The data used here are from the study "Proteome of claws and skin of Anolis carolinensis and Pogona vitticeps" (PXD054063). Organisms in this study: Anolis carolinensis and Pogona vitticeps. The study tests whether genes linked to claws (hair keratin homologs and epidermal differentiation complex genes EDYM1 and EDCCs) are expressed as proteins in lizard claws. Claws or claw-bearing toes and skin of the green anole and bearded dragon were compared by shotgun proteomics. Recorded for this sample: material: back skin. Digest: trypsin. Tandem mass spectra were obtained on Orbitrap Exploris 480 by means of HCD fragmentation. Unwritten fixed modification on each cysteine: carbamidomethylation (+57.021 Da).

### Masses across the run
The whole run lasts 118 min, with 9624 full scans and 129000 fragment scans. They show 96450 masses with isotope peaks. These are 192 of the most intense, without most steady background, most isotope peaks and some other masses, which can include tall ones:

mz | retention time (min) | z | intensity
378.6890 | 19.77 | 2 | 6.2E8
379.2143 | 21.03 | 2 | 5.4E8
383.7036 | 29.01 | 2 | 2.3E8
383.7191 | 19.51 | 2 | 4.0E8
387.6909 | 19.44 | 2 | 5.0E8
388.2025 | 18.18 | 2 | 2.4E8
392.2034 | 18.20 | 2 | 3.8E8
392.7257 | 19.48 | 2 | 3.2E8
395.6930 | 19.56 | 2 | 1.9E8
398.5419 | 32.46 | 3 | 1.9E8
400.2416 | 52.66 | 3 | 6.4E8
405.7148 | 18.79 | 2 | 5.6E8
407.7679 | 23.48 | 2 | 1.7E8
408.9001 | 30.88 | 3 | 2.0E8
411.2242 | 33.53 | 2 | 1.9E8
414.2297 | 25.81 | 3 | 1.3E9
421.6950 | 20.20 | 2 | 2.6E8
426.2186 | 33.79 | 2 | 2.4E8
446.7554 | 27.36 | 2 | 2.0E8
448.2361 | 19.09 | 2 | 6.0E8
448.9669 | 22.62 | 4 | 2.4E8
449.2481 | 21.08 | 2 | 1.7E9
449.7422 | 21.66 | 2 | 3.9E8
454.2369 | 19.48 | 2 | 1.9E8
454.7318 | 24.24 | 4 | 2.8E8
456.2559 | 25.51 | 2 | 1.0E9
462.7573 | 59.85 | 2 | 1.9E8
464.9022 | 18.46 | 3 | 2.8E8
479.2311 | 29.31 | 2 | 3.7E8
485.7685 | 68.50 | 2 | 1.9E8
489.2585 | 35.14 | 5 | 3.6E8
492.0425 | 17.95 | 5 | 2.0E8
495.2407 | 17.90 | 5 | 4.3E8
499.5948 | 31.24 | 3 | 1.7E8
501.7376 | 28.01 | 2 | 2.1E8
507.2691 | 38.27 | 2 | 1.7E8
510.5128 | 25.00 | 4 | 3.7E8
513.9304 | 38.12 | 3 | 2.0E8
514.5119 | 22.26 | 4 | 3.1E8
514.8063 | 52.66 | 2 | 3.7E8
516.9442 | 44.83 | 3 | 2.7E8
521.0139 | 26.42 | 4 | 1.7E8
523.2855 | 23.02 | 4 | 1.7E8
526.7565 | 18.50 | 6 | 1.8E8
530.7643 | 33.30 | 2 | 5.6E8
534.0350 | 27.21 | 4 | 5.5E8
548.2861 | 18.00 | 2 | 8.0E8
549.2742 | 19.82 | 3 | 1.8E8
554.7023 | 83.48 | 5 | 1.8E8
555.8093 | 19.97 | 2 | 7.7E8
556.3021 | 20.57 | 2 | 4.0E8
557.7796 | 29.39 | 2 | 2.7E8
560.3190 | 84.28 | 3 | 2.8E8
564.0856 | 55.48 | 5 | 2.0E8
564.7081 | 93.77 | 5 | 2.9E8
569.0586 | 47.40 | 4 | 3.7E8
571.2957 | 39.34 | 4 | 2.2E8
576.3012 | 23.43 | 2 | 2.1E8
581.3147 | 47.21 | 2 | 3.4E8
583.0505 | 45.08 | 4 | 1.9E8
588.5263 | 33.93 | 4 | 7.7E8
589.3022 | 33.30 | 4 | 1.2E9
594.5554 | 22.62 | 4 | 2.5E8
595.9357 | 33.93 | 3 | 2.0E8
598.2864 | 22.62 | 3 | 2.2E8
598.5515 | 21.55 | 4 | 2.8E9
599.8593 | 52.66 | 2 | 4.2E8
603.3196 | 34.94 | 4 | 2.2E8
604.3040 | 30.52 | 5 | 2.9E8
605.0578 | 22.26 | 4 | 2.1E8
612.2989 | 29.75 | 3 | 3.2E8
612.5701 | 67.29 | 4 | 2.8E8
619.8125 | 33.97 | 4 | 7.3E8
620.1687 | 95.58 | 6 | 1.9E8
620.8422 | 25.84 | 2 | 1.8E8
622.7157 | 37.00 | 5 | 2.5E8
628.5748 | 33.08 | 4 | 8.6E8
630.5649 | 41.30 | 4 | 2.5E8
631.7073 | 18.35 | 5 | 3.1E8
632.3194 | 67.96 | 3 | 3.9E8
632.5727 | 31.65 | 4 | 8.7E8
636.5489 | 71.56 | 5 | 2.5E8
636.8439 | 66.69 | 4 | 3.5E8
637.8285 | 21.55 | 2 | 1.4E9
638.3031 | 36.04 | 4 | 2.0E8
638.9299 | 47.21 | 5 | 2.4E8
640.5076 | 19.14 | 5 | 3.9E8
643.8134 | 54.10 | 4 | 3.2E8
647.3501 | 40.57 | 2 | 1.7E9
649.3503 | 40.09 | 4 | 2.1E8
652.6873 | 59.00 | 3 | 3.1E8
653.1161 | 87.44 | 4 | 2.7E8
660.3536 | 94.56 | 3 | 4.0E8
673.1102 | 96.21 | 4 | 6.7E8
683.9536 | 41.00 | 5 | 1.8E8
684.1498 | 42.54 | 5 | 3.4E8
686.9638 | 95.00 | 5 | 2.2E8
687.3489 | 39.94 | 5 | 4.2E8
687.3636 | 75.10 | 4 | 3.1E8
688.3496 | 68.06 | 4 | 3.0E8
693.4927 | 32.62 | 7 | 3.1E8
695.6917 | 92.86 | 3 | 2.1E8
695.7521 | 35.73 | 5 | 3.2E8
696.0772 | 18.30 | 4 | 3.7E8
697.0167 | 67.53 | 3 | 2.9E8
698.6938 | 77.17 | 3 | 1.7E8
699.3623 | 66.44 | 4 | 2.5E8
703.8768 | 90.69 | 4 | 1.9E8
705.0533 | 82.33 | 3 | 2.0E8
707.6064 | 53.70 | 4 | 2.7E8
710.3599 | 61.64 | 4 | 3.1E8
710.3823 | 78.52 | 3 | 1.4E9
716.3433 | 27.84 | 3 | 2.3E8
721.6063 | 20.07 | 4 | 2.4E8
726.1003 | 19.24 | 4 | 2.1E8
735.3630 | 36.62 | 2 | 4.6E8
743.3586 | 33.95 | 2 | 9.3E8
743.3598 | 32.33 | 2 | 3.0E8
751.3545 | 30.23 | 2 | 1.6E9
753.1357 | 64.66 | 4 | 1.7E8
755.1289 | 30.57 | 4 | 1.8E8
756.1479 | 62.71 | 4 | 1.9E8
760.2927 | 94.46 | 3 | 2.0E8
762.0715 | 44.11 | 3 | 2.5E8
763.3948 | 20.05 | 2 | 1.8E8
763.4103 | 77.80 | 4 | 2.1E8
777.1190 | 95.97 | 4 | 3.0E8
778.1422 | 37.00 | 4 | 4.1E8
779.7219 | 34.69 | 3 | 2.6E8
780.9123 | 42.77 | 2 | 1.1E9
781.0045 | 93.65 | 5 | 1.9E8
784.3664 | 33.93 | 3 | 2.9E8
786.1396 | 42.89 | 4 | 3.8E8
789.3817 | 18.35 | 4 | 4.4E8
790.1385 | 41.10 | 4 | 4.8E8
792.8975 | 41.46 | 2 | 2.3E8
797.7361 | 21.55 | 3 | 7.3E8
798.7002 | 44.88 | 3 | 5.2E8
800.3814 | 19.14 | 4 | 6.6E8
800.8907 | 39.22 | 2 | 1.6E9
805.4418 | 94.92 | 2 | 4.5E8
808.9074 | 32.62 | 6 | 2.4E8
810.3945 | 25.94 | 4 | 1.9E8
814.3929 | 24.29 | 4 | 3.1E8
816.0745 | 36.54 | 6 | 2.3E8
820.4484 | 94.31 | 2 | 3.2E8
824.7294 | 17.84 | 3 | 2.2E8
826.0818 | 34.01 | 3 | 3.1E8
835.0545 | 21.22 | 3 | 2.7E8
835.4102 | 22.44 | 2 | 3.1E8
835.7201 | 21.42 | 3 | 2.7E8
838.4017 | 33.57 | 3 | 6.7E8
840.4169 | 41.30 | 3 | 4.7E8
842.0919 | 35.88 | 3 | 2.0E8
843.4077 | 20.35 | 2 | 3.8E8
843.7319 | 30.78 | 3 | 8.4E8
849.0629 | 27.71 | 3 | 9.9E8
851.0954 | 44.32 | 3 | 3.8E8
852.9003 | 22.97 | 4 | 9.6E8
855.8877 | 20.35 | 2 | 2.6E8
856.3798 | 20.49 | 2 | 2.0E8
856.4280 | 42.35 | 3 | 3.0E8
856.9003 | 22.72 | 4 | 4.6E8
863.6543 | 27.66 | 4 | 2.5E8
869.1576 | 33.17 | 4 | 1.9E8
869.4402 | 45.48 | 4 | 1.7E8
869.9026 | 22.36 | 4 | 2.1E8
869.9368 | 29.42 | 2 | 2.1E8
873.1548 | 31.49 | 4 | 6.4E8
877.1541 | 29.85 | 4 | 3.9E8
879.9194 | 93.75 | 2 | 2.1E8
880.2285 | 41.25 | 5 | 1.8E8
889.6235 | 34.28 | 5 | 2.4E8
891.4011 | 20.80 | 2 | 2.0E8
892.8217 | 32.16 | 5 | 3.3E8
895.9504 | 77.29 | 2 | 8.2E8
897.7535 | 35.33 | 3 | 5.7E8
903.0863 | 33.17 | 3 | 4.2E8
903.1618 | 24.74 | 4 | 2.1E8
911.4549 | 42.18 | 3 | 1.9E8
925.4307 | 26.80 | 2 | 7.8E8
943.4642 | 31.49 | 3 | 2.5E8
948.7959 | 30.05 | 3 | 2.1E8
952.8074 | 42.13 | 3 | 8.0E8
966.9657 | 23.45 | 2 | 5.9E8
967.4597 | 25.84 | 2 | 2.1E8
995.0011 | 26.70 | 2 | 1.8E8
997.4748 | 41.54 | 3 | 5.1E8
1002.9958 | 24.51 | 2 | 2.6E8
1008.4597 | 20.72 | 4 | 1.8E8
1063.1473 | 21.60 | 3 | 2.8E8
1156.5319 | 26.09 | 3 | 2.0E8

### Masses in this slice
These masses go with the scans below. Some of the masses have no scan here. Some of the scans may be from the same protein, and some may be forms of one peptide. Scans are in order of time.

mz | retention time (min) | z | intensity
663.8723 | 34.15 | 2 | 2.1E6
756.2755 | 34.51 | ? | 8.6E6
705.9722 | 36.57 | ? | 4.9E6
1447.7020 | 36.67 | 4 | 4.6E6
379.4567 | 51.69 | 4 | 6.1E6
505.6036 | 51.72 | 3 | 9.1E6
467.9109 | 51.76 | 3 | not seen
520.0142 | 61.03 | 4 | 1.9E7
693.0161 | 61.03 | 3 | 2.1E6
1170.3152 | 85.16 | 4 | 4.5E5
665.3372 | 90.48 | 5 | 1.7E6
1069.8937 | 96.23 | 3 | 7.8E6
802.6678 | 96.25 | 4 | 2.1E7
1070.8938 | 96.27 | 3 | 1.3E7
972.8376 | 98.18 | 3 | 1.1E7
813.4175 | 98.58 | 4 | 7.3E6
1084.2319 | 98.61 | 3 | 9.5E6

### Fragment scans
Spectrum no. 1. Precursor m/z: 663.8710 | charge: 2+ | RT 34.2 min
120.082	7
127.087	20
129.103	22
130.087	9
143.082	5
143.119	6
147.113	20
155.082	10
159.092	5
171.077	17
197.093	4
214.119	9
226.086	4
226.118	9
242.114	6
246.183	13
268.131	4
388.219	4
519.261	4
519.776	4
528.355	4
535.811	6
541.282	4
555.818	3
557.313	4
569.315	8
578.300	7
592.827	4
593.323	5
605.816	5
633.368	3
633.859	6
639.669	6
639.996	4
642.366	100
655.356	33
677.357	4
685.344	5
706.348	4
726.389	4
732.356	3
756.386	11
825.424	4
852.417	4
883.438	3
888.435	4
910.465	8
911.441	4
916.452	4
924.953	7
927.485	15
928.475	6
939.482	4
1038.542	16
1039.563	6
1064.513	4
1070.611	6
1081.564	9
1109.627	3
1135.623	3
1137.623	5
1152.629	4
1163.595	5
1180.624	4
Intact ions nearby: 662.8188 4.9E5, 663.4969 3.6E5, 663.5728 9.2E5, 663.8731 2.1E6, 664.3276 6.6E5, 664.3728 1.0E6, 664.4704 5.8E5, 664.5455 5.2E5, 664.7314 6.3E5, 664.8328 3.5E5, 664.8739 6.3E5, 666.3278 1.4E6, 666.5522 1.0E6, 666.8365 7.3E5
Possible sequences: {"VNWERAPGK(+43.01)VK": "80%", "(+43.01)-VNWERAPGKVK": "5%"}
Localization is not certain.
Peak identities for the first candidate: y1-H2O+ 129.103, y1-NH3+ 130.087, y1+ 147.113, imm. W 159.092, b2-NH3+ 197.093, b2+ 214.119, int(APG) 226.118, y2+ 246.183, b9++ 541.282, y9++ 557.313, y10-NH3++ 605.816, prec-NH3++ 655.356, b5+ 685.344, b6+ 756.386, b8+ 910.465, b9+ 1081.564, a10+ 1152.629, b10-NH3+ 1163.595, b10+ 1180.624

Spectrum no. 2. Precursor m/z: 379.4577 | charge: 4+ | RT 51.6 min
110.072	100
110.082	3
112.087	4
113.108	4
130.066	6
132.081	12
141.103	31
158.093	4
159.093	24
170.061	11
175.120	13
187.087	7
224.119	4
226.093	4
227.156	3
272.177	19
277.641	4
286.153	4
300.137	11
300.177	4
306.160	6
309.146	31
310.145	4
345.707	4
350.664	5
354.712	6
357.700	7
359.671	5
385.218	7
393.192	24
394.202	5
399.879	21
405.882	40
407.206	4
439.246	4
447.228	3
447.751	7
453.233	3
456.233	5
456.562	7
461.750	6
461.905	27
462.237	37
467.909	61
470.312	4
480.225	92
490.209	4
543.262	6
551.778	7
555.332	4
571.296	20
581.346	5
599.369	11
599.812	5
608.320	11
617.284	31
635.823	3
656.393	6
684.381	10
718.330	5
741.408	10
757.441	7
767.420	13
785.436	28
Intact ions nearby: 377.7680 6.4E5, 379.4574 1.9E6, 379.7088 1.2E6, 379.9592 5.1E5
Possible sequences: {"LWIRDITHSSMR": "90%"}
Peak identities: imm. H 110.072, imm. R-NH3 112.087, y1-NH3+ 158.093, imm. W 159.093, y1+ 175.120, a2+ 272.177, y5-H2O++ 300.137, y2+ 306.160, y5++ 309.146, y6-H2O++ 350.664, y6++ 359.671, int(IRD) 385.218, y3+ 393.192, y10+++ 405.882, y7-H2O++ 407.206, y11+++ 467.909, y4+ 480.225, y9-NH3++ 543.262, y9++ 551.778, y10-NH3++ 599.812, y10++ 608.320, y5+ 617.284, a5+ 656.393, b5+ 684.381, y6+ 718.330

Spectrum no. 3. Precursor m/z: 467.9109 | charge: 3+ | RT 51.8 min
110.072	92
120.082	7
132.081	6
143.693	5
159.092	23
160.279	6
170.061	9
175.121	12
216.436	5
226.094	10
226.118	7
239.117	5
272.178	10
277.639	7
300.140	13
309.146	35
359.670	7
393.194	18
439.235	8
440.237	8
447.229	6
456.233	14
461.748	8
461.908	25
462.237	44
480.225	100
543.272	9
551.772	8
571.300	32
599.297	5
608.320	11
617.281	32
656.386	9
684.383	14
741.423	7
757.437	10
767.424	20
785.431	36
Against scan 2, this peptide measures about 113.09 Da lighter. Shared peaks include scan 2's y1+, y3+, y4+, y5+, y5++, y6++, y9++ and y10++. Moved by the same mass: that scan's b5+ to 571.300 (b4+ here).
Possible sequences: {"WIRDITHSSMR": "99%"}
Peak identities: imm. H 110.072, imm. W 159.092, y1+ 175.121, int(TH) 239.117, a2+ 272.178, b4-NH3++ 277.639, y5-H2O++ 300.140, y5++ 309.146, y6++ 359.670, y3+ 393.194, b7++ 461.748, prec-H2O+++ 461.908, prec-NH3+++ 462.237, y4+ 480.225, y9++ 551.772, b4+ 571.300, y10++ 608.320, y5+ 617.281, a5+ 656.386, b5+ 684.383, a6+ 757.437, b6-H2O+ 767.424, b6+ 785.431

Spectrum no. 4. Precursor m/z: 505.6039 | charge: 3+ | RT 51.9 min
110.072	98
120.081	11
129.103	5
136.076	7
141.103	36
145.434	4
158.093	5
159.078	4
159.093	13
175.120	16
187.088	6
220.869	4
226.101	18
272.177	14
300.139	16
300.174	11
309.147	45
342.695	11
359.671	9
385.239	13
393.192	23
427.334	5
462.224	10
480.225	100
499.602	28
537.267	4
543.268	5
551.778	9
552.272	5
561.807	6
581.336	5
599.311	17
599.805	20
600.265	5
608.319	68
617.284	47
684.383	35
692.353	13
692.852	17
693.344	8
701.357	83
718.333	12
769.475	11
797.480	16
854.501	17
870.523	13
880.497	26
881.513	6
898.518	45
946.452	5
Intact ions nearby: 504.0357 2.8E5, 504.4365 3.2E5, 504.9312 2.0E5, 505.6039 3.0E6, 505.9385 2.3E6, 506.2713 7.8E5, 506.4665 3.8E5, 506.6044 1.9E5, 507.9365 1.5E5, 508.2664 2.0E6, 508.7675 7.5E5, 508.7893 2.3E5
The same neutral mass as scan 2, in a different charge state and at about the same time. Recurring here: that scan's y3+, y4+, y5+, y5++, y6+, y6++, y9++ and y10++.
Possible sequences: {"LWIRDITHSSMR": "99%"}
Peak identities: imm. H 110.072, y1-NH3+ 158.093, imm. W 159.093, y1+ 175.120, a2+ 272.177, y5-H2O++ 300.139, b2+ 300.174, y5++ 309.147, b5++ 342.695, y6++ 359.671, y3+ 393.192, y4+ 480.225, prec-H2O+++ 499.602, y9-NH3++ 543.268, y9++ 551.778, b9++ 561.807, y10-H2O++ 599.311, y10-NH3++ 599.805, y5-NH3+ 600.265, y10++ 608.319, y5+ 617.284, b5+ 684.383, y11-H2O++ 692.353, y11-NH3++ 692.852, y11++ 701.357, y6+ 718.333, a6+ 769.475, b6+ 797.480, a7+ 870.523, b7-H2O+ 880.497, b7+ 898.518, y8+ 946.452

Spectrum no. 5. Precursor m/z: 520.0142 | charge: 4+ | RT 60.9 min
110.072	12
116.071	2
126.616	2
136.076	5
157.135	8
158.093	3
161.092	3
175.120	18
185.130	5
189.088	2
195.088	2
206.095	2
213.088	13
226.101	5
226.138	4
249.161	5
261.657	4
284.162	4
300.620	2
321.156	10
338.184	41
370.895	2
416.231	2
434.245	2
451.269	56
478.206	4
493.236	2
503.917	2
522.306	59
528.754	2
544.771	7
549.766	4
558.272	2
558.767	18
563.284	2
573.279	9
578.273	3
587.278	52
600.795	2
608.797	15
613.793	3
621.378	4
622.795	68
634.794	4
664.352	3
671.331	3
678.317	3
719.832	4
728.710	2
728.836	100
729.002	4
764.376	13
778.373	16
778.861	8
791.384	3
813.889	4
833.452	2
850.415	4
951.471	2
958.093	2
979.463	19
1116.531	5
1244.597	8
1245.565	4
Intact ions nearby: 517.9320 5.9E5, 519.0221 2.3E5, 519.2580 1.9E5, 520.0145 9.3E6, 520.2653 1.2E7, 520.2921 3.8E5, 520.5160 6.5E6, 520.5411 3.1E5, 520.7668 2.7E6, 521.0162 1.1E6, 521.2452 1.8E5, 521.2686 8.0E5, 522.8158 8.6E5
Possible sequences: {"TSFRATWEHGAPDVALYR": "99%"}
Peak identities: imm. H 110.072, imm. Y 136.076, int(AL-CO) 157.135, y1-NH3+ 158.093, a2+ 161.092, y1+ 175.120, int(AL) 185.130, b2+ 189.088, int(HG) 195.088, int(PD) 213.088, y3++ 226.138, y4++ 261.657, y2-NH3+ 321.156, y2+ 338.184, y3-NH3+ 434.245, y3+ 451.269, y4+ 522.306, b9-H2O++ 549.766, b9++ 558.767, b10-H2O++ 578.273, b10++ 587.278, b11-H2O++ 613.793, y5+ 621.378, b11++ 622.795, b6+ 664.352, b12++ 671.331, b13-H2O++ 719.832, b13++ 728.836, b14++ 778.373, b15++ 813.889, y7+ 833.452, b7+ 850.415, a8+ 951.471, b8+ 979.463, b9+ 1116.531, b11+ 1244.597

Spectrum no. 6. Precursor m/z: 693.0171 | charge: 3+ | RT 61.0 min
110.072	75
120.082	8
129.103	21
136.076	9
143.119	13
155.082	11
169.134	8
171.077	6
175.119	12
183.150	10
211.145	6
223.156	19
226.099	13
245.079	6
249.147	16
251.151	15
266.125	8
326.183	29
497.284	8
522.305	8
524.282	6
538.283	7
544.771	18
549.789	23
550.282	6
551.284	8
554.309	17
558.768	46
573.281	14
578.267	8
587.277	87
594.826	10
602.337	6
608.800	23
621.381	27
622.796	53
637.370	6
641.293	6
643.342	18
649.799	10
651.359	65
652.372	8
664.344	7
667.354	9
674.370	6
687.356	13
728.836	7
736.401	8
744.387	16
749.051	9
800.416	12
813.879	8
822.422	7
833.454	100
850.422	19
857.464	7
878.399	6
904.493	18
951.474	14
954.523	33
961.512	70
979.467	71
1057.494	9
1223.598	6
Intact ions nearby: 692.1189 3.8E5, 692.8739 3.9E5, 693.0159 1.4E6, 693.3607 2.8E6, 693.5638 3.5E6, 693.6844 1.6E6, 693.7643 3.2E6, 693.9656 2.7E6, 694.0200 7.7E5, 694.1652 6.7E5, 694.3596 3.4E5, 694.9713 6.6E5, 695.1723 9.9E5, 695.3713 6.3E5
Same neutral mass as scan 5, in a different charge state and at about the same time. The peaks in common include that scan's b8+, b9++, b10++, b11++, b13++, y1+, y4+ and y7+.
Possible sequences: {"TSFRATWEHGAPDVALYR": "99%"}
Peak identities: imm. H 110.072, imm. F 120.082, imm. Y 136.076, b2-H2O+ 171.077, y1+ 175.119, int(HGA) 266.125, y4+ 522.305, y10++ 549.789, b9++ 558.768, b10-H2O++ 578.267, b10++ 587.277, b11++ 622.796, b6+ 664.344, b13++ 728.836, y6+ 736.401, a7+ 822.422, y7+ 833.454, b7+ 850.422, y8+ 904.493, a8+ 951.474, y9+ 961.512, b8+ 979.467
Probable co-eluting peptide: HISSVLYKENTGQGTPVPLTPEIER (4+), giving b2+ 251.151, b5+ 524.282, b6+ 637.370, y5+ 643.342, y6+ 744.387, y8+ 954.523

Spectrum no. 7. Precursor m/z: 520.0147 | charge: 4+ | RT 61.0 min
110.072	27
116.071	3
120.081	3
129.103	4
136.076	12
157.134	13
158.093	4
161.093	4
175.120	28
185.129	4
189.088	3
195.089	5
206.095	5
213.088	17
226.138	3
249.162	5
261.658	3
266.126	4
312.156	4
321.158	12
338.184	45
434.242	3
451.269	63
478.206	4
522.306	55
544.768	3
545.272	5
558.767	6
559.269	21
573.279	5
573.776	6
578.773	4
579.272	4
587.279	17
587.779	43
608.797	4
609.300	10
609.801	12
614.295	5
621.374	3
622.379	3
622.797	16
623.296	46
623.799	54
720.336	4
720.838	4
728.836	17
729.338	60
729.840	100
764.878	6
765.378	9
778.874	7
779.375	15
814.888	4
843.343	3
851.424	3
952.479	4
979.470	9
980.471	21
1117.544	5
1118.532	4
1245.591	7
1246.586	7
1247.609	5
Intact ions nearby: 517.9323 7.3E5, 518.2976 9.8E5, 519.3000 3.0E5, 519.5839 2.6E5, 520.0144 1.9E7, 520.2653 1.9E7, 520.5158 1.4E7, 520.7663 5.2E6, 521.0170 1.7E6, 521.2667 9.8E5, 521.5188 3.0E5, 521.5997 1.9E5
The same neutral mass as scan 6, at another charge and at about the same time. Shared peaks include that scan's b8+, b9++, b10++, b11++, b13++, y1+ and y4+.
Possible sequences: {"TSFRATWEHGAPDVALYR": "99%"}
Peak identities: imm. H 110.072, imm. F 120.081, imm. Y 136.076, y1-NH3+ 158.093, a2+ 161.093, y1+ 175.120, b2+ 189.088, y3++ 226.138, y4++ 261.658, int(HGA) 266.126, int(PDV) 312.156, y2-NH3+ 321.158, y2+ 338.184, y3-NH3+ 434.242, y3+ 451.269, y4+ 522.306, b9++ 558.767, b10++ 587.279, y5+ 621.374, b11++ 622.797, b13++ 728.836, b8+ 979.470

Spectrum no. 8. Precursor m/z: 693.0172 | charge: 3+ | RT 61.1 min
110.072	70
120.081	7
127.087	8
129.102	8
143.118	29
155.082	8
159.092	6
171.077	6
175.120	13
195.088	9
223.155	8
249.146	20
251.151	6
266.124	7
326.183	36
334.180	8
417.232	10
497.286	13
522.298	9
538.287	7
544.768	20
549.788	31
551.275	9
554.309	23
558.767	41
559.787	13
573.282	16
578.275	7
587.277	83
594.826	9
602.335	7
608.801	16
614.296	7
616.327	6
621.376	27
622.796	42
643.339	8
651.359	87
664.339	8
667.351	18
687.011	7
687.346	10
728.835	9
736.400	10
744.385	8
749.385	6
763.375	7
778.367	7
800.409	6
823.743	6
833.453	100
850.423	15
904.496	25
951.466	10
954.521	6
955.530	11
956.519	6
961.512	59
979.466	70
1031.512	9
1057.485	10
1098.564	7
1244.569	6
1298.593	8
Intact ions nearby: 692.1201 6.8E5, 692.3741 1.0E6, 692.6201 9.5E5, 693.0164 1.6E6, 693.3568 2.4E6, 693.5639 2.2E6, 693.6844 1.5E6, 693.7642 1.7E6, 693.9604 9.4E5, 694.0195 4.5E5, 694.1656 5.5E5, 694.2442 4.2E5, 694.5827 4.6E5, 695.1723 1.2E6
The same neutral mass as scan 7, in a different charge state and at about the same time. Recurring here: scan 7's b8+, b9++, b10++, b11++, b13++, y1+, y4+ and y5+.
Possible sequences: {"TSFRATWEHGAPDVALYR": "99%"}
Peak identities: imm. H 110.072, imm. F 120.081, imm. W 159.092, b2-H2O+ 171.077, y1+ 175.120, int(HG) 195.088, int(HGA) 266.124, y7++ 417.232, y4+ 522.298, y10++ 549.788, b9++ 558.767, b10-H2O++ 578.275, b10++ 587.277, y5+ 621.376, b11++ 622.796, b6+ 664.339, prec-H2O+++ 687.011, prec-NH3+++ 687.346, b13++ 728.835, y6+ 736.400, b14++ 778.367, y7+ 833.453, b7+ 850.423, y8+ 904.496, a8+ 951.466, y9+ 961.512, b8+ 979.466, y10+ 1098.564, b11+ 1244.569

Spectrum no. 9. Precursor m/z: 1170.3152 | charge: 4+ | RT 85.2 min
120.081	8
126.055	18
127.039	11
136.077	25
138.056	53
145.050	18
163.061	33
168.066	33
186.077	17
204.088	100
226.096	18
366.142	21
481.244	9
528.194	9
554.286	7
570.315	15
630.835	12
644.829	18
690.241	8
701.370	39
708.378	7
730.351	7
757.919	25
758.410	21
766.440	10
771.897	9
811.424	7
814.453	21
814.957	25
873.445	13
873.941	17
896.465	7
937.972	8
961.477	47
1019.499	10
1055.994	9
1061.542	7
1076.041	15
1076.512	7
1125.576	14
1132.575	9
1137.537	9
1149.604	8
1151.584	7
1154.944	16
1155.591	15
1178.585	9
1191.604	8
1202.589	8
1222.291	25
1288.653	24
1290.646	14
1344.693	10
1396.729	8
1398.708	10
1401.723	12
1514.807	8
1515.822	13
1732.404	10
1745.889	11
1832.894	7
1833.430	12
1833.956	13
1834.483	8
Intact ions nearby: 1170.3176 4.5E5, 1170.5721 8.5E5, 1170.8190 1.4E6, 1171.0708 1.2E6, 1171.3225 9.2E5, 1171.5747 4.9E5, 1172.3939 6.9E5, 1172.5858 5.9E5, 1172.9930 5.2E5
Possible sequences: no reliable match

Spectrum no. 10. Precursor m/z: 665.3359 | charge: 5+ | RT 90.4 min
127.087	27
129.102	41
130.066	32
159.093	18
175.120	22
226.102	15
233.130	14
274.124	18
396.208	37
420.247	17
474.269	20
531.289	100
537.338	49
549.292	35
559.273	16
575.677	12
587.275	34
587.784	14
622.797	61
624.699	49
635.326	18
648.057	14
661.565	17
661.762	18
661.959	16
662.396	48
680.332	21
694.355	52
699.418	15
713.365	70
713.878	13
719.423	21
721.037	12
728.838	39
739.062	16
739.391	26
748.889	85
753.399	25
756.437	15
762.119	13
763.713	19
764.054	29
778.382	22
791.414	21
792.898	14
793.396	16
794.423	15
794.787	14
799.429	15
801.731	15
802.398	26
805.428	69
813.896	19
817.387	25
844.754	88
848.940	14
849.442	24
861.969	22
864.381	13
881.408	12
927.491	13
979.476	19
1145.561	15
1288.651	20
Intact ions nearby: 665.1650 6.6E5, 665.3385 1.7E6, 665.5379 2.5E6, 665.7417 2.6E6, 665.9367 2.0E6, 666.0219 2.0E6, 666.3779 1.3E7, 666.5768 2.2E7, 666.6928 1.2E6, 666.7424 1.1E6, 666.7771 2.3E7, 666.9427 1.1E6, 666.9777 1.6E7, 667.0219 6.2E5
Compared with scan 8, the neutral mass is about 1245.61 Da heavier. The peaks in common include scan 8's b8+, b10++, b11++, b13++, b14++ and y1+.
Possible sequences: {"TSFRATWEHGAPDVALYRVMWGPYGGIER": "90%"}
Peak identities: imm. W 159.093, y1+ 175.120, y7++ 396.208, y4+ 474.269, y5+ 531.289, b10++ 587.275, b11++ 622.797, y6+ 694.355, b13++ 728.838, b20+++ 763.713, b20+++ isotope 764.054, b14++ 778.382, y7+ 791.414, b15++ 813.896, b22+++ 844.754, y14++ 848.940, y14++ isotope 849.442, b8+ 979.476

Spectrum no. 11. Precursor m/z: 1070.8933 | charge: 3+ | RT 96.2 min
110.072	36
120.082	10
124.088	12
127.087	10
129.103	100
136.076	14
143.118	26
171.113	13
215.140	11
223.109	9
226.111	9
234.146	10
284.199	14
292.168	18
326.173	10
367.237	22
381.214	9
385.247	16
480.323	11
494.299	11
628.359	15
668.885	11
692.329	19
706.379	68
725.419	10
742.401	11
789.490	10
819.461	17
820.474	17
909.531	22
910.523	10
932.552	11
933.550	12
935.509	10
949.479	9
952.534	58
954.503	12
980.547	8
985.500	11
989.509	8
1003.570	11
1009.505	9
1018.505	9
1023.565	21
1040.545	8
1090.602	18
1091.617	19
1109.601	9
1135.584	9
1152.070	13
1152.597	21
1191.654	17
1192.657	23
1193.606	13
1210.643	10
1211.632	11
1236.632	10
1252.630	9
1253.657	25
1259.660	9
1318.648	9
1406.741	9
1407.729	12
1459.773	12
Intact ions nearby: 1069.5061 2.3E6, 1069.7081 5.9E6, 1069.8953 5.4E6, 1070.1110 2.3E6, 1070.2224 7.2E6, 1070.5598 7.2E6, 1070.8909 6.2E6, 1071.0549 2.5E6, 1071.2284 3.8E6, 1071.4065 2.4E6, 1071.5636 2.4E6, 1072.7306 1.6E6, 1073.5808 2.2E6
Possible sequences: {"YKAAEEPDIKELEVDASQTSALLPDLFSK with an M+3 precursor": "90%"}
Peak identities: imm. F 120.082, y1-H2O+ 129.103, imm. Y 136.076, y2+ 234.146, b2+ 292.168, int(PDI) 326.173, y3+ 381.214, int(SALL) 385.247, y4+ 494.299, b6+ 692.329, y6+ 706.379, y7+ 819.461, y8+ 932.552, y8+ isotope 933.550, y9+ 1003.570, y10+ 1090.602, y11+ 1191.654, y11+ isotope 1192.657, y13+ 1406.741, y14-H2O+ 1459.773

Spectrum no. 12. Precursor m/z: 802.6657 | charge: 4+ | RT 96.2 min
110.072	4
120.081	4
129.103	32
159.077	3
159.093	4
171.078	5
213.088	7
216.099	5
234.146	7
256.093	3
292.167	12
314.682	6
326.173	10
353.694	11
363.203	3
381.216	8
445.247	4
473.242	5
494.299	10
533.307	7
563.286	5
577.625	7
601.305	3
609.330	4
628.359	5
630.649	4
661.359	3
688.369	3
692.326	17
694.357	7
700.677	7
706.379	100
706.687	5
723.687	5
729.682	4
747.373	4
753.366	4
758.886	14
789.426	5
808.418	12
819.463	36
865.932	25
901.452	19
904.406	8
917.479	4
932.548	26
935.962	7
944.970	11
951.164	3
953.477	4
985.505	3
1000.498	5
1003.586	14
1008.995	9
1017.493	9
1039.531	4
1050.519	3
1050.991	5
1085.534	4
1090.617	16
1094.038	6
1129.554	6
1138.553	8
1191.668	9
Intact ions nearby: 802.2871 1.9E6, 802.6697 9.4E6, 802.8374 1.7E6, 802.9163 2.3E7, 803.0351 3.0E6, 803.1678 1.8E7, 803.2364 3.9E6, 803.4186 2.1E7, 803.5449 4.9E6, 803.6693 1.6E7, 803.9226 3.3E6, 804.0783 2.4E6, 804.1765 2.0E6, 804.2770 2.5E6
Possible sequences: {"YKAAEEPDIKELEVDASQTSALLPDLFSK": "99%"}
Peak identities: imm. F 120.081, y1-H2O+ 129.103, int(AS) 159.077, int(PD) 213.088, int(SQ) 216.099, y2+ 234.146, b2+ 292.167, int(PDI) 326.173, y6++ 353.694, b3+ 363.203, y3+ 381.216, int(PDLF) 473.242, y4+ 494.299, b5+ 563.286, b15+++ 577.625, b16+++ 601.305, y5+ 609.330, y6-H2O+ 688.369, b6+ 692.326, b12++ 694.357, y6+ 706.379, b19+++ 706.687, b13++ 758.886, b14++ 808.418, y7+ 819.463, b15++ 865.932, b16++ 901.452, b8+ 904.406, y8+ 932.548, b17-H2O++ 935.962, b17++ 944.970, y9+ 1003.586, b18++ 1008.995, b9+ 1017.493, b19-H2O++ 1050.519, y10+ 1090.617, b20-H2O++ 1094.038, b21-H2O++ 1129.554, b21++ 1138.553, y11+ 1191.668

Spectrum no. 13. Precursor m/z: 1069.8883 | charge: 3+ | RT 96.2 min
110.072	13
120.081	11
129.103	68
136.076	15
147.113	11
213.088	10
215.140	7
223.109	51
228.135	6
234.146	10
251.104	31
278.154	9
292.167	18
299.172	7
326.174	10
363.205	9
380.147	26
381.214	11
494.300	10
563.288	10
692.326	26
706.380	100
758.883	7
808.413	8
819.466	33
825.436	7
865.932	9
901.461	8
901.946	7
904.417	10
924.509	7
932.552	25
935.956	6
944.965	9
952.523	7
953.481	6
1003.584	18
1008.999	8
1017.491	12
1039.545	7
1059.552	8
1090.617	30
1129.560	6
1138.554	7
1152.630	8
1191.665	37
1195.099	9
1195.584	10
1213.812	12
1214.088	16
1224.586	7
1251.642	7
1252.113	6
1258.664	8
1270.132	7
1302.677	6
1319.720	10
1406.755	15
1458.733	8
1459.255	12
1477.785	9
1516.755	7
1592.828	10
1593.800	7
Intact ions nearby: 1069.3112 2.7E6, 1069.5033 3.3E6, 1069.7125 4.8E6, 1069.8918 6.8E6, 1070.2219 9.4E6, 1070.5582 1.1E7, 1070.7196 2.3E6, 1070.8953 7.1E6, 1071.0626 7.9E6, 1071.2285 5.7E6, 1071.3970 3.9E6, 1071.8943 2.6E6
Same neutral mass as scan 12, at another charge and at about the same time. Shared peaks include scan 12's y3+, y4+, y6+, y7+, y8+, y9+, y10+ and y11+.
Possible sequences: {"YKAAEEPDIKELEVDASQTSALLPDLFSK": "99%"}
Peak identities: imm. F 120.081, y1-H2O+ 129.103, imm. Y 136.076, y1+ 147.113, int(PD) 213.088, y2+ 234.146, b2+ 292.167, int(PDI) 326.174, b3+ 363.205, y3+ 381.214, y4+ 494.300, b5+ 563.288, b6+ 692.326, y6+ 706.380, b13++ 758.883, b14++ 808.413, y7+ 819.466, b15++ 865.932, b16++ 901.461, b8+ 904.417, y8+ 932.552, b17-H2O++ 935.956, b17++ 944.965, y9+ 1003.584, b18++ 1008.999, b9+ 1017.491, y10+ 1090.617, b21-H2O++ 1129.560, b21++ 1138.554, y21++ 1152.630, y11+ 1191.665, b22++ 1195.099, b23++ 1251.642, y23++ 1258.664, y12+ 1319.720, y13+ 1406.755, y27++ 1458.733, y14+ 1477.785, b13+ 1516.755, y15+ 1592.828

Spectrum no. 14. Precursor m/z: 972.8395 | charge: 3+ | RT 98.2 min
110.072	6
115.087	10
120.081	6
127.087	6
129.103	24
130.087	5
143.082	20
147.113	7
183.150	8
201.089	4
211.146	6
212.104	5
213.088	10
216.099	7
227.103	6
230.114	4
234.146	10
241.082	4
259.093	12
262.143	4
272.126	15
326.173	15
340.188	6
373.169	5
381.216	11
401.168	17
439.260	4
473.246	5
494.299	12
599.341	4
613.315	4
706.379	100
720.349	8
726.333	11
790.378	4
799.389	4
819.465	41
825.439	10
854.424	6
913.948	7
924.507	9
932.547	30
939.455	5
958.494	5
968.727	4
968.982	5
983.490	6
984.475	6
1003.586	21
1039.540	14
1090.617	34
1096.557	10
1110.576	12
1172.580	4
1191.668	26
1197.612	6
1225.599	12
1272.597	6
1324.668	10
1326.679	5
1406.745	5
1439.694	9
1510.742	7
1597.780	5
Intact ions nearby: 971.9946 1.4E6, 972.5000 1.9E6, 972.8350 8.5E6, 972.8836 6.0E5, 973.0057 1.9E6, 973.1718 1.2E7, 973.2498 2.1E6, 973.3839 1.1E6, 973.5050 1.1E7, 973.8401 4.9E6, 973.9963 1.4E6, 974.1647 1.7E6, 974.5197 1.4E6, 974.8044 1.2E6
Relative to scan 12, this peptide measures about 291.14 Da lighter. The peaks in common include that scan's y3+, y4+, y6+, y7+, y8+, y9+, y10+ and y11+. Moved by the same mass, divided by the ion's charge: scan 12's b15++ to 720.349 (b13++ here), b17++ to 799.389 (b15++ here).
Possible sequences: {"AAEEPDIKELEVDASQTSALLPDLFSK": "99%"}
Peak identities: a2+ 115.087, imm. F 120.081, y1-H2O+ 129.103, y1-NH3+ 130.087, b2+ 143.082, y1+ 147.113, int(LP-CO) 183.150, int(AE) 201.089, int(LP) 211.146, int(QT-H2O) 212.104, int(PD) 213.088, int(SQ) 216.099, int(EP) 227.103, int(QT) 230.114, y2+ 234.146, int(EE-H2O) 241.082, int(EE) 259.093, b3+ 272.126, int(PDI) 326.173, y3+ 381.216, b4+ 401.168, y4+ 494.299, y6+ 706.379, b13++ 720.349, b7+ 726.333, b15-H2O++ 790.378, b15++ 799.389, y7+ 819.465, b8+ 854.424, b17++ 913.948, y8+ 932.547, y9+ 1003.586, y10+ 1090.617, b10+ 1096.557, y11+ 1191.668, a11+ 1197.612, b11+ 1225.599, b12+ 1324.668, b13+ 1439.694, b14+ 1510.742, b15+ 1597.780

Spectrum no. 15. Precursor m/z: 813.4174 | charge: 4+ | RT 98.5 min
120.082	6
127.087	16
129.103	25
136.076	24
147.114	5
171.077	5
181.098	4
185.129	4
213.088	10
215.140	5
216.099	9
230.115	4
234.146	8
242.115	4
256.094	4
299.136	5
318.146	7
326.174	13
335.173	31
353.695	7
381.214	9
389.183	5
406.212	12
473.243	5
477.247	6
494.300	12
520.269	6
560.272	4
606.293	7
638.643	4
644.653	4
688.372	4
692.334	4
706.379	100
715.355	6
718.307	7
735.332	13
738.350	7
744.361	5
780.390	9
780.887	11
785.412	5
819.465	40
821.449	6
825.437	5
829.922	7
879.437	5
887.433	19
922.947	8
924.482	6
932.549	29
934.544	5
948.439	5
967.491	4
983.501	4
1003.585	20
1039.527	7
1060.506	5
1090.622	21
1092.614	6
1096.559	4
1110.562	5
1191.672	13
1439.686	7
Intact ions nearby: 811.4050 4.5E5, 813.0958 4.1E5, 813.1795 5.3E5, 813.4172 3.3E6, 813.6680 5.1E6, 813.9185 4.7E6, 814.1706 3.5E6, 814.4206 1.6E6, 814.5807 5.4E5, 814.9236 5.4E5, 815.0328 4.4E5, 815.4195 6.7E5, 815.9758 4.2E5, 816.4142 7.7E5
Relative to scan 13, the neutral mass is about 43.00 Da heavier. The peaks in common include that scan's y3+, y4+, y6+, y7+, y8+, y9+, y10+ and y11+. Moved by the same mass: that scan's b2+ to 335.173, b3+ to 406.212, b5+ to 606.293, b6+ to 735.332, b9+ to 1060.506.
Possible sequences: {"YK(+43.01)AAEEPDIKELEVDASQTSALLPDLFSK": "55%", "(+43.01)-YKAAEEPDIKELEVDASQTSALLPDLFSK": "35%"}
Localization is not certain.
Peak identities for the first candidate: imm. F 120.082, y1-H2O+ 129.103, imm. Y 136.076, y1+ 147.114, int(AL) 185.129, int(PD) 213.088, int(SQ) 216.099, int(QT) 230.115, y2+ 234.146, b2-NH3+ 318.146, int(PDI) 326.174, b2+ 335.173, y6++ 353.695, y3+ 381.214, b3-NH3+ 389.183, b3+ 406.212, int(PDLF) 473.243, b4+ 477.247, y4+ 494.300, int(PDLFS) 560.272, b5+ 606.293, b17+++ 644.653, y6-H2O+ 688.372, y6+ 706.379, b6-NH3+ 718.307, b6+ 735.332, b13++ 780.390, b13++ isotope 780.887, y7+ 819.465, b14++ 829.922, b15++ 887.433, b16++ 922.947, y8+ 932.549, y9+ 1003.585, b9+ 1060.506, y10+ 1090.622, y11+ 1191.672

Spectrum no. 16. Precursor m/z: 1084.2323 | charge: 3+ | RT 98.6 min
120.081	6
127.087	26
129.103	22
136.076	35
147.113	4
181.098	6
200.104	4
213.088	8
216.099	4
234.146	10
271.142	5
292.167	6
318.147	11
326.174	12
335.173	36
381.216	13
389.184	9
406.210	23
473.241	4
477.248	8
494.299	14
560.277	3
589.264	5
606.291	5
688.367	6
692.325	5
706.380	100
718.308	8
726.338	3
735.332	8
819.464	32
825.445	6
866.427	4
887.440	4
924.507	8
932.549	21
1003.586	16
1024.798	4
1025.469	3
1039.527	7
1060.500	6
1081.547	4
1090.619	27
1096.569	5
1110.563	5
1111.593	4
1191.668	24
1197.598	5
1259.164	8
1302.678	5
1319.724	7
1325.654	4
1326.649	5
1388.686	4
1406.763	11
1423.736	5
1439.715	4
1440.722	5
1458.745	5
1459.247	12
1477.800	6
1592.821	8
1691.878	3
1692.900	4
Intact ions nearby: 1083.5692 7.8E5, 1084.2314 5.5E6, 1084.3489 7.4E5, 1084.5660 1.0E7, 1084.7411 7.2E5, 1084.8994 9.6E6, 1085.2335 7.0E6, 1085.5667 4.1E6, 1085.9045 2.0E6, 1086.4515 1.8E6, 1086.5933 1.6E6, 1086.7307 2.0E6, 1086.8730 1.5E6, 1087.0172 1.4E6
Relative to scan 13, this peptide measures about 43.03 Da heavier. Recurring here: scan 13's y9+, y10+, y11+, y12+, y13+, y14+, y15+ and y27++. Shifted by that mass, divided by the ion's charge: scan 13's b9+ to 1060.500, b15++ to 887.440.
Possible sequences: {"YK(+43.01)AAEEPDIKELEVDASQTSALLPDLFSK": "85%"}
Peak identities: imm. F 120.081, y1-H2O+ 129.103, imm. Y 136.076, y1+ 147.113, int(PD) 213.088, int(SQ) 216.099, y2+ 234.146, b2-NH3+ 318.147, int(PDI) 326.174, b2+ 335.173, y3+ 381.216, b3-NH3+ 389.184, b3+ 406.210, int(PDLF) 473.241, b4+ 477.248, y4+ 494.299, int(PDLFS) 560.277, b5-NH3+ 589.264, b5+ 606.291, y6-H2O+ 688.367, y6+ 706.380, b6-NH3+ 718.308, b6+ 735.332, y7+ 819.464, b15++ 887.440, y8+ 932.549, y9+ 1003.586, b9+ 1060.500, y10+ 1090.619, y11+ 1191.668, y12+ 1319.724, y13+ 1406.763, y27++ 1458.745, y27++ isotope 1459.247, y14+ 1477.800, y15+ 1592.821, y16+ 1691.878

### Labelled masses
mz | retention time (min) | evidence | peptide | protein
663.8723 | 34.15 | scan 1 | VNWERAPGK(+43.01)VK (site uncertain) | COL12A1
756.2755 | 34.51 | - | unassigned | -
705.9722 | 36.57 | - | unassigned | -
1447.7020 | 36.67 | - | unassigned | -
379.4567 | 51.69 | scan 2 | LWIRDITHSSMR | COL12A1
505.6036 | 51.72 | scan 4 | LWIRDITHSSMR | COL12A1
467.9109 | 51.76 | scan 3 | WIRDITHSSMR | COL12A1
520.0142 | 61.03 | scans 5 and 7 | TSFRATWEHGAPDVALYR | COL12A1
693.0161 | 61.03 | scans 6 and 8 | TSFRATWEHGAPDVALYR | COL12A1
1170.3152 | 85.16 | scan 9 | unassigned | -
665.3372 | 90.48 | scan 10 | TSFRATWEHGAPDVALYRVMWGPYGGIER | COL12A1
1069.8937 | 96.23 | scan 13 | YKAAEEPDIKELEVDASQTSALLPDLFSK | COL12A1
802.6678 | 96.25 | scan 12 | YKAAEEPDIKELEVDASQTSALLPDLFSK | COL12A1
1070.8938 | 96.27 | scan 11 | YKAAEEPDIKELEVDASQTSALLPDLFSK with an M+3 precursor | COL12A1
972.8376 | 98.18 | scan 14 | AAEEPDIKELEVDASQTSALLPDLFSK | COL12A1
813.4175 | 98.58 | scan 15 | YK(+43.01)AAEEPDIKELEVDASQTSALLPDLFSK (site uncertain) | COL12A1
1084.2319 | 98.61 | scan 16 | YK(+43.01)AAEEPDIKELEVDASQTSALLPDLFSK | COL12A1

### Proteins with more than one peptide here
- Scans 1, 2, 3, 4, 5, 6, 7, 8, 10, 11, 12, 13, 14, 15 and 16: 7 peptides of Collagen alpha-1(XII) chain isoform X1 (COL12A1, A0ABM5GDJ7). These scans cover residues 1573-1595, 1601-1629 and 1671-1699 of its 3124 residues.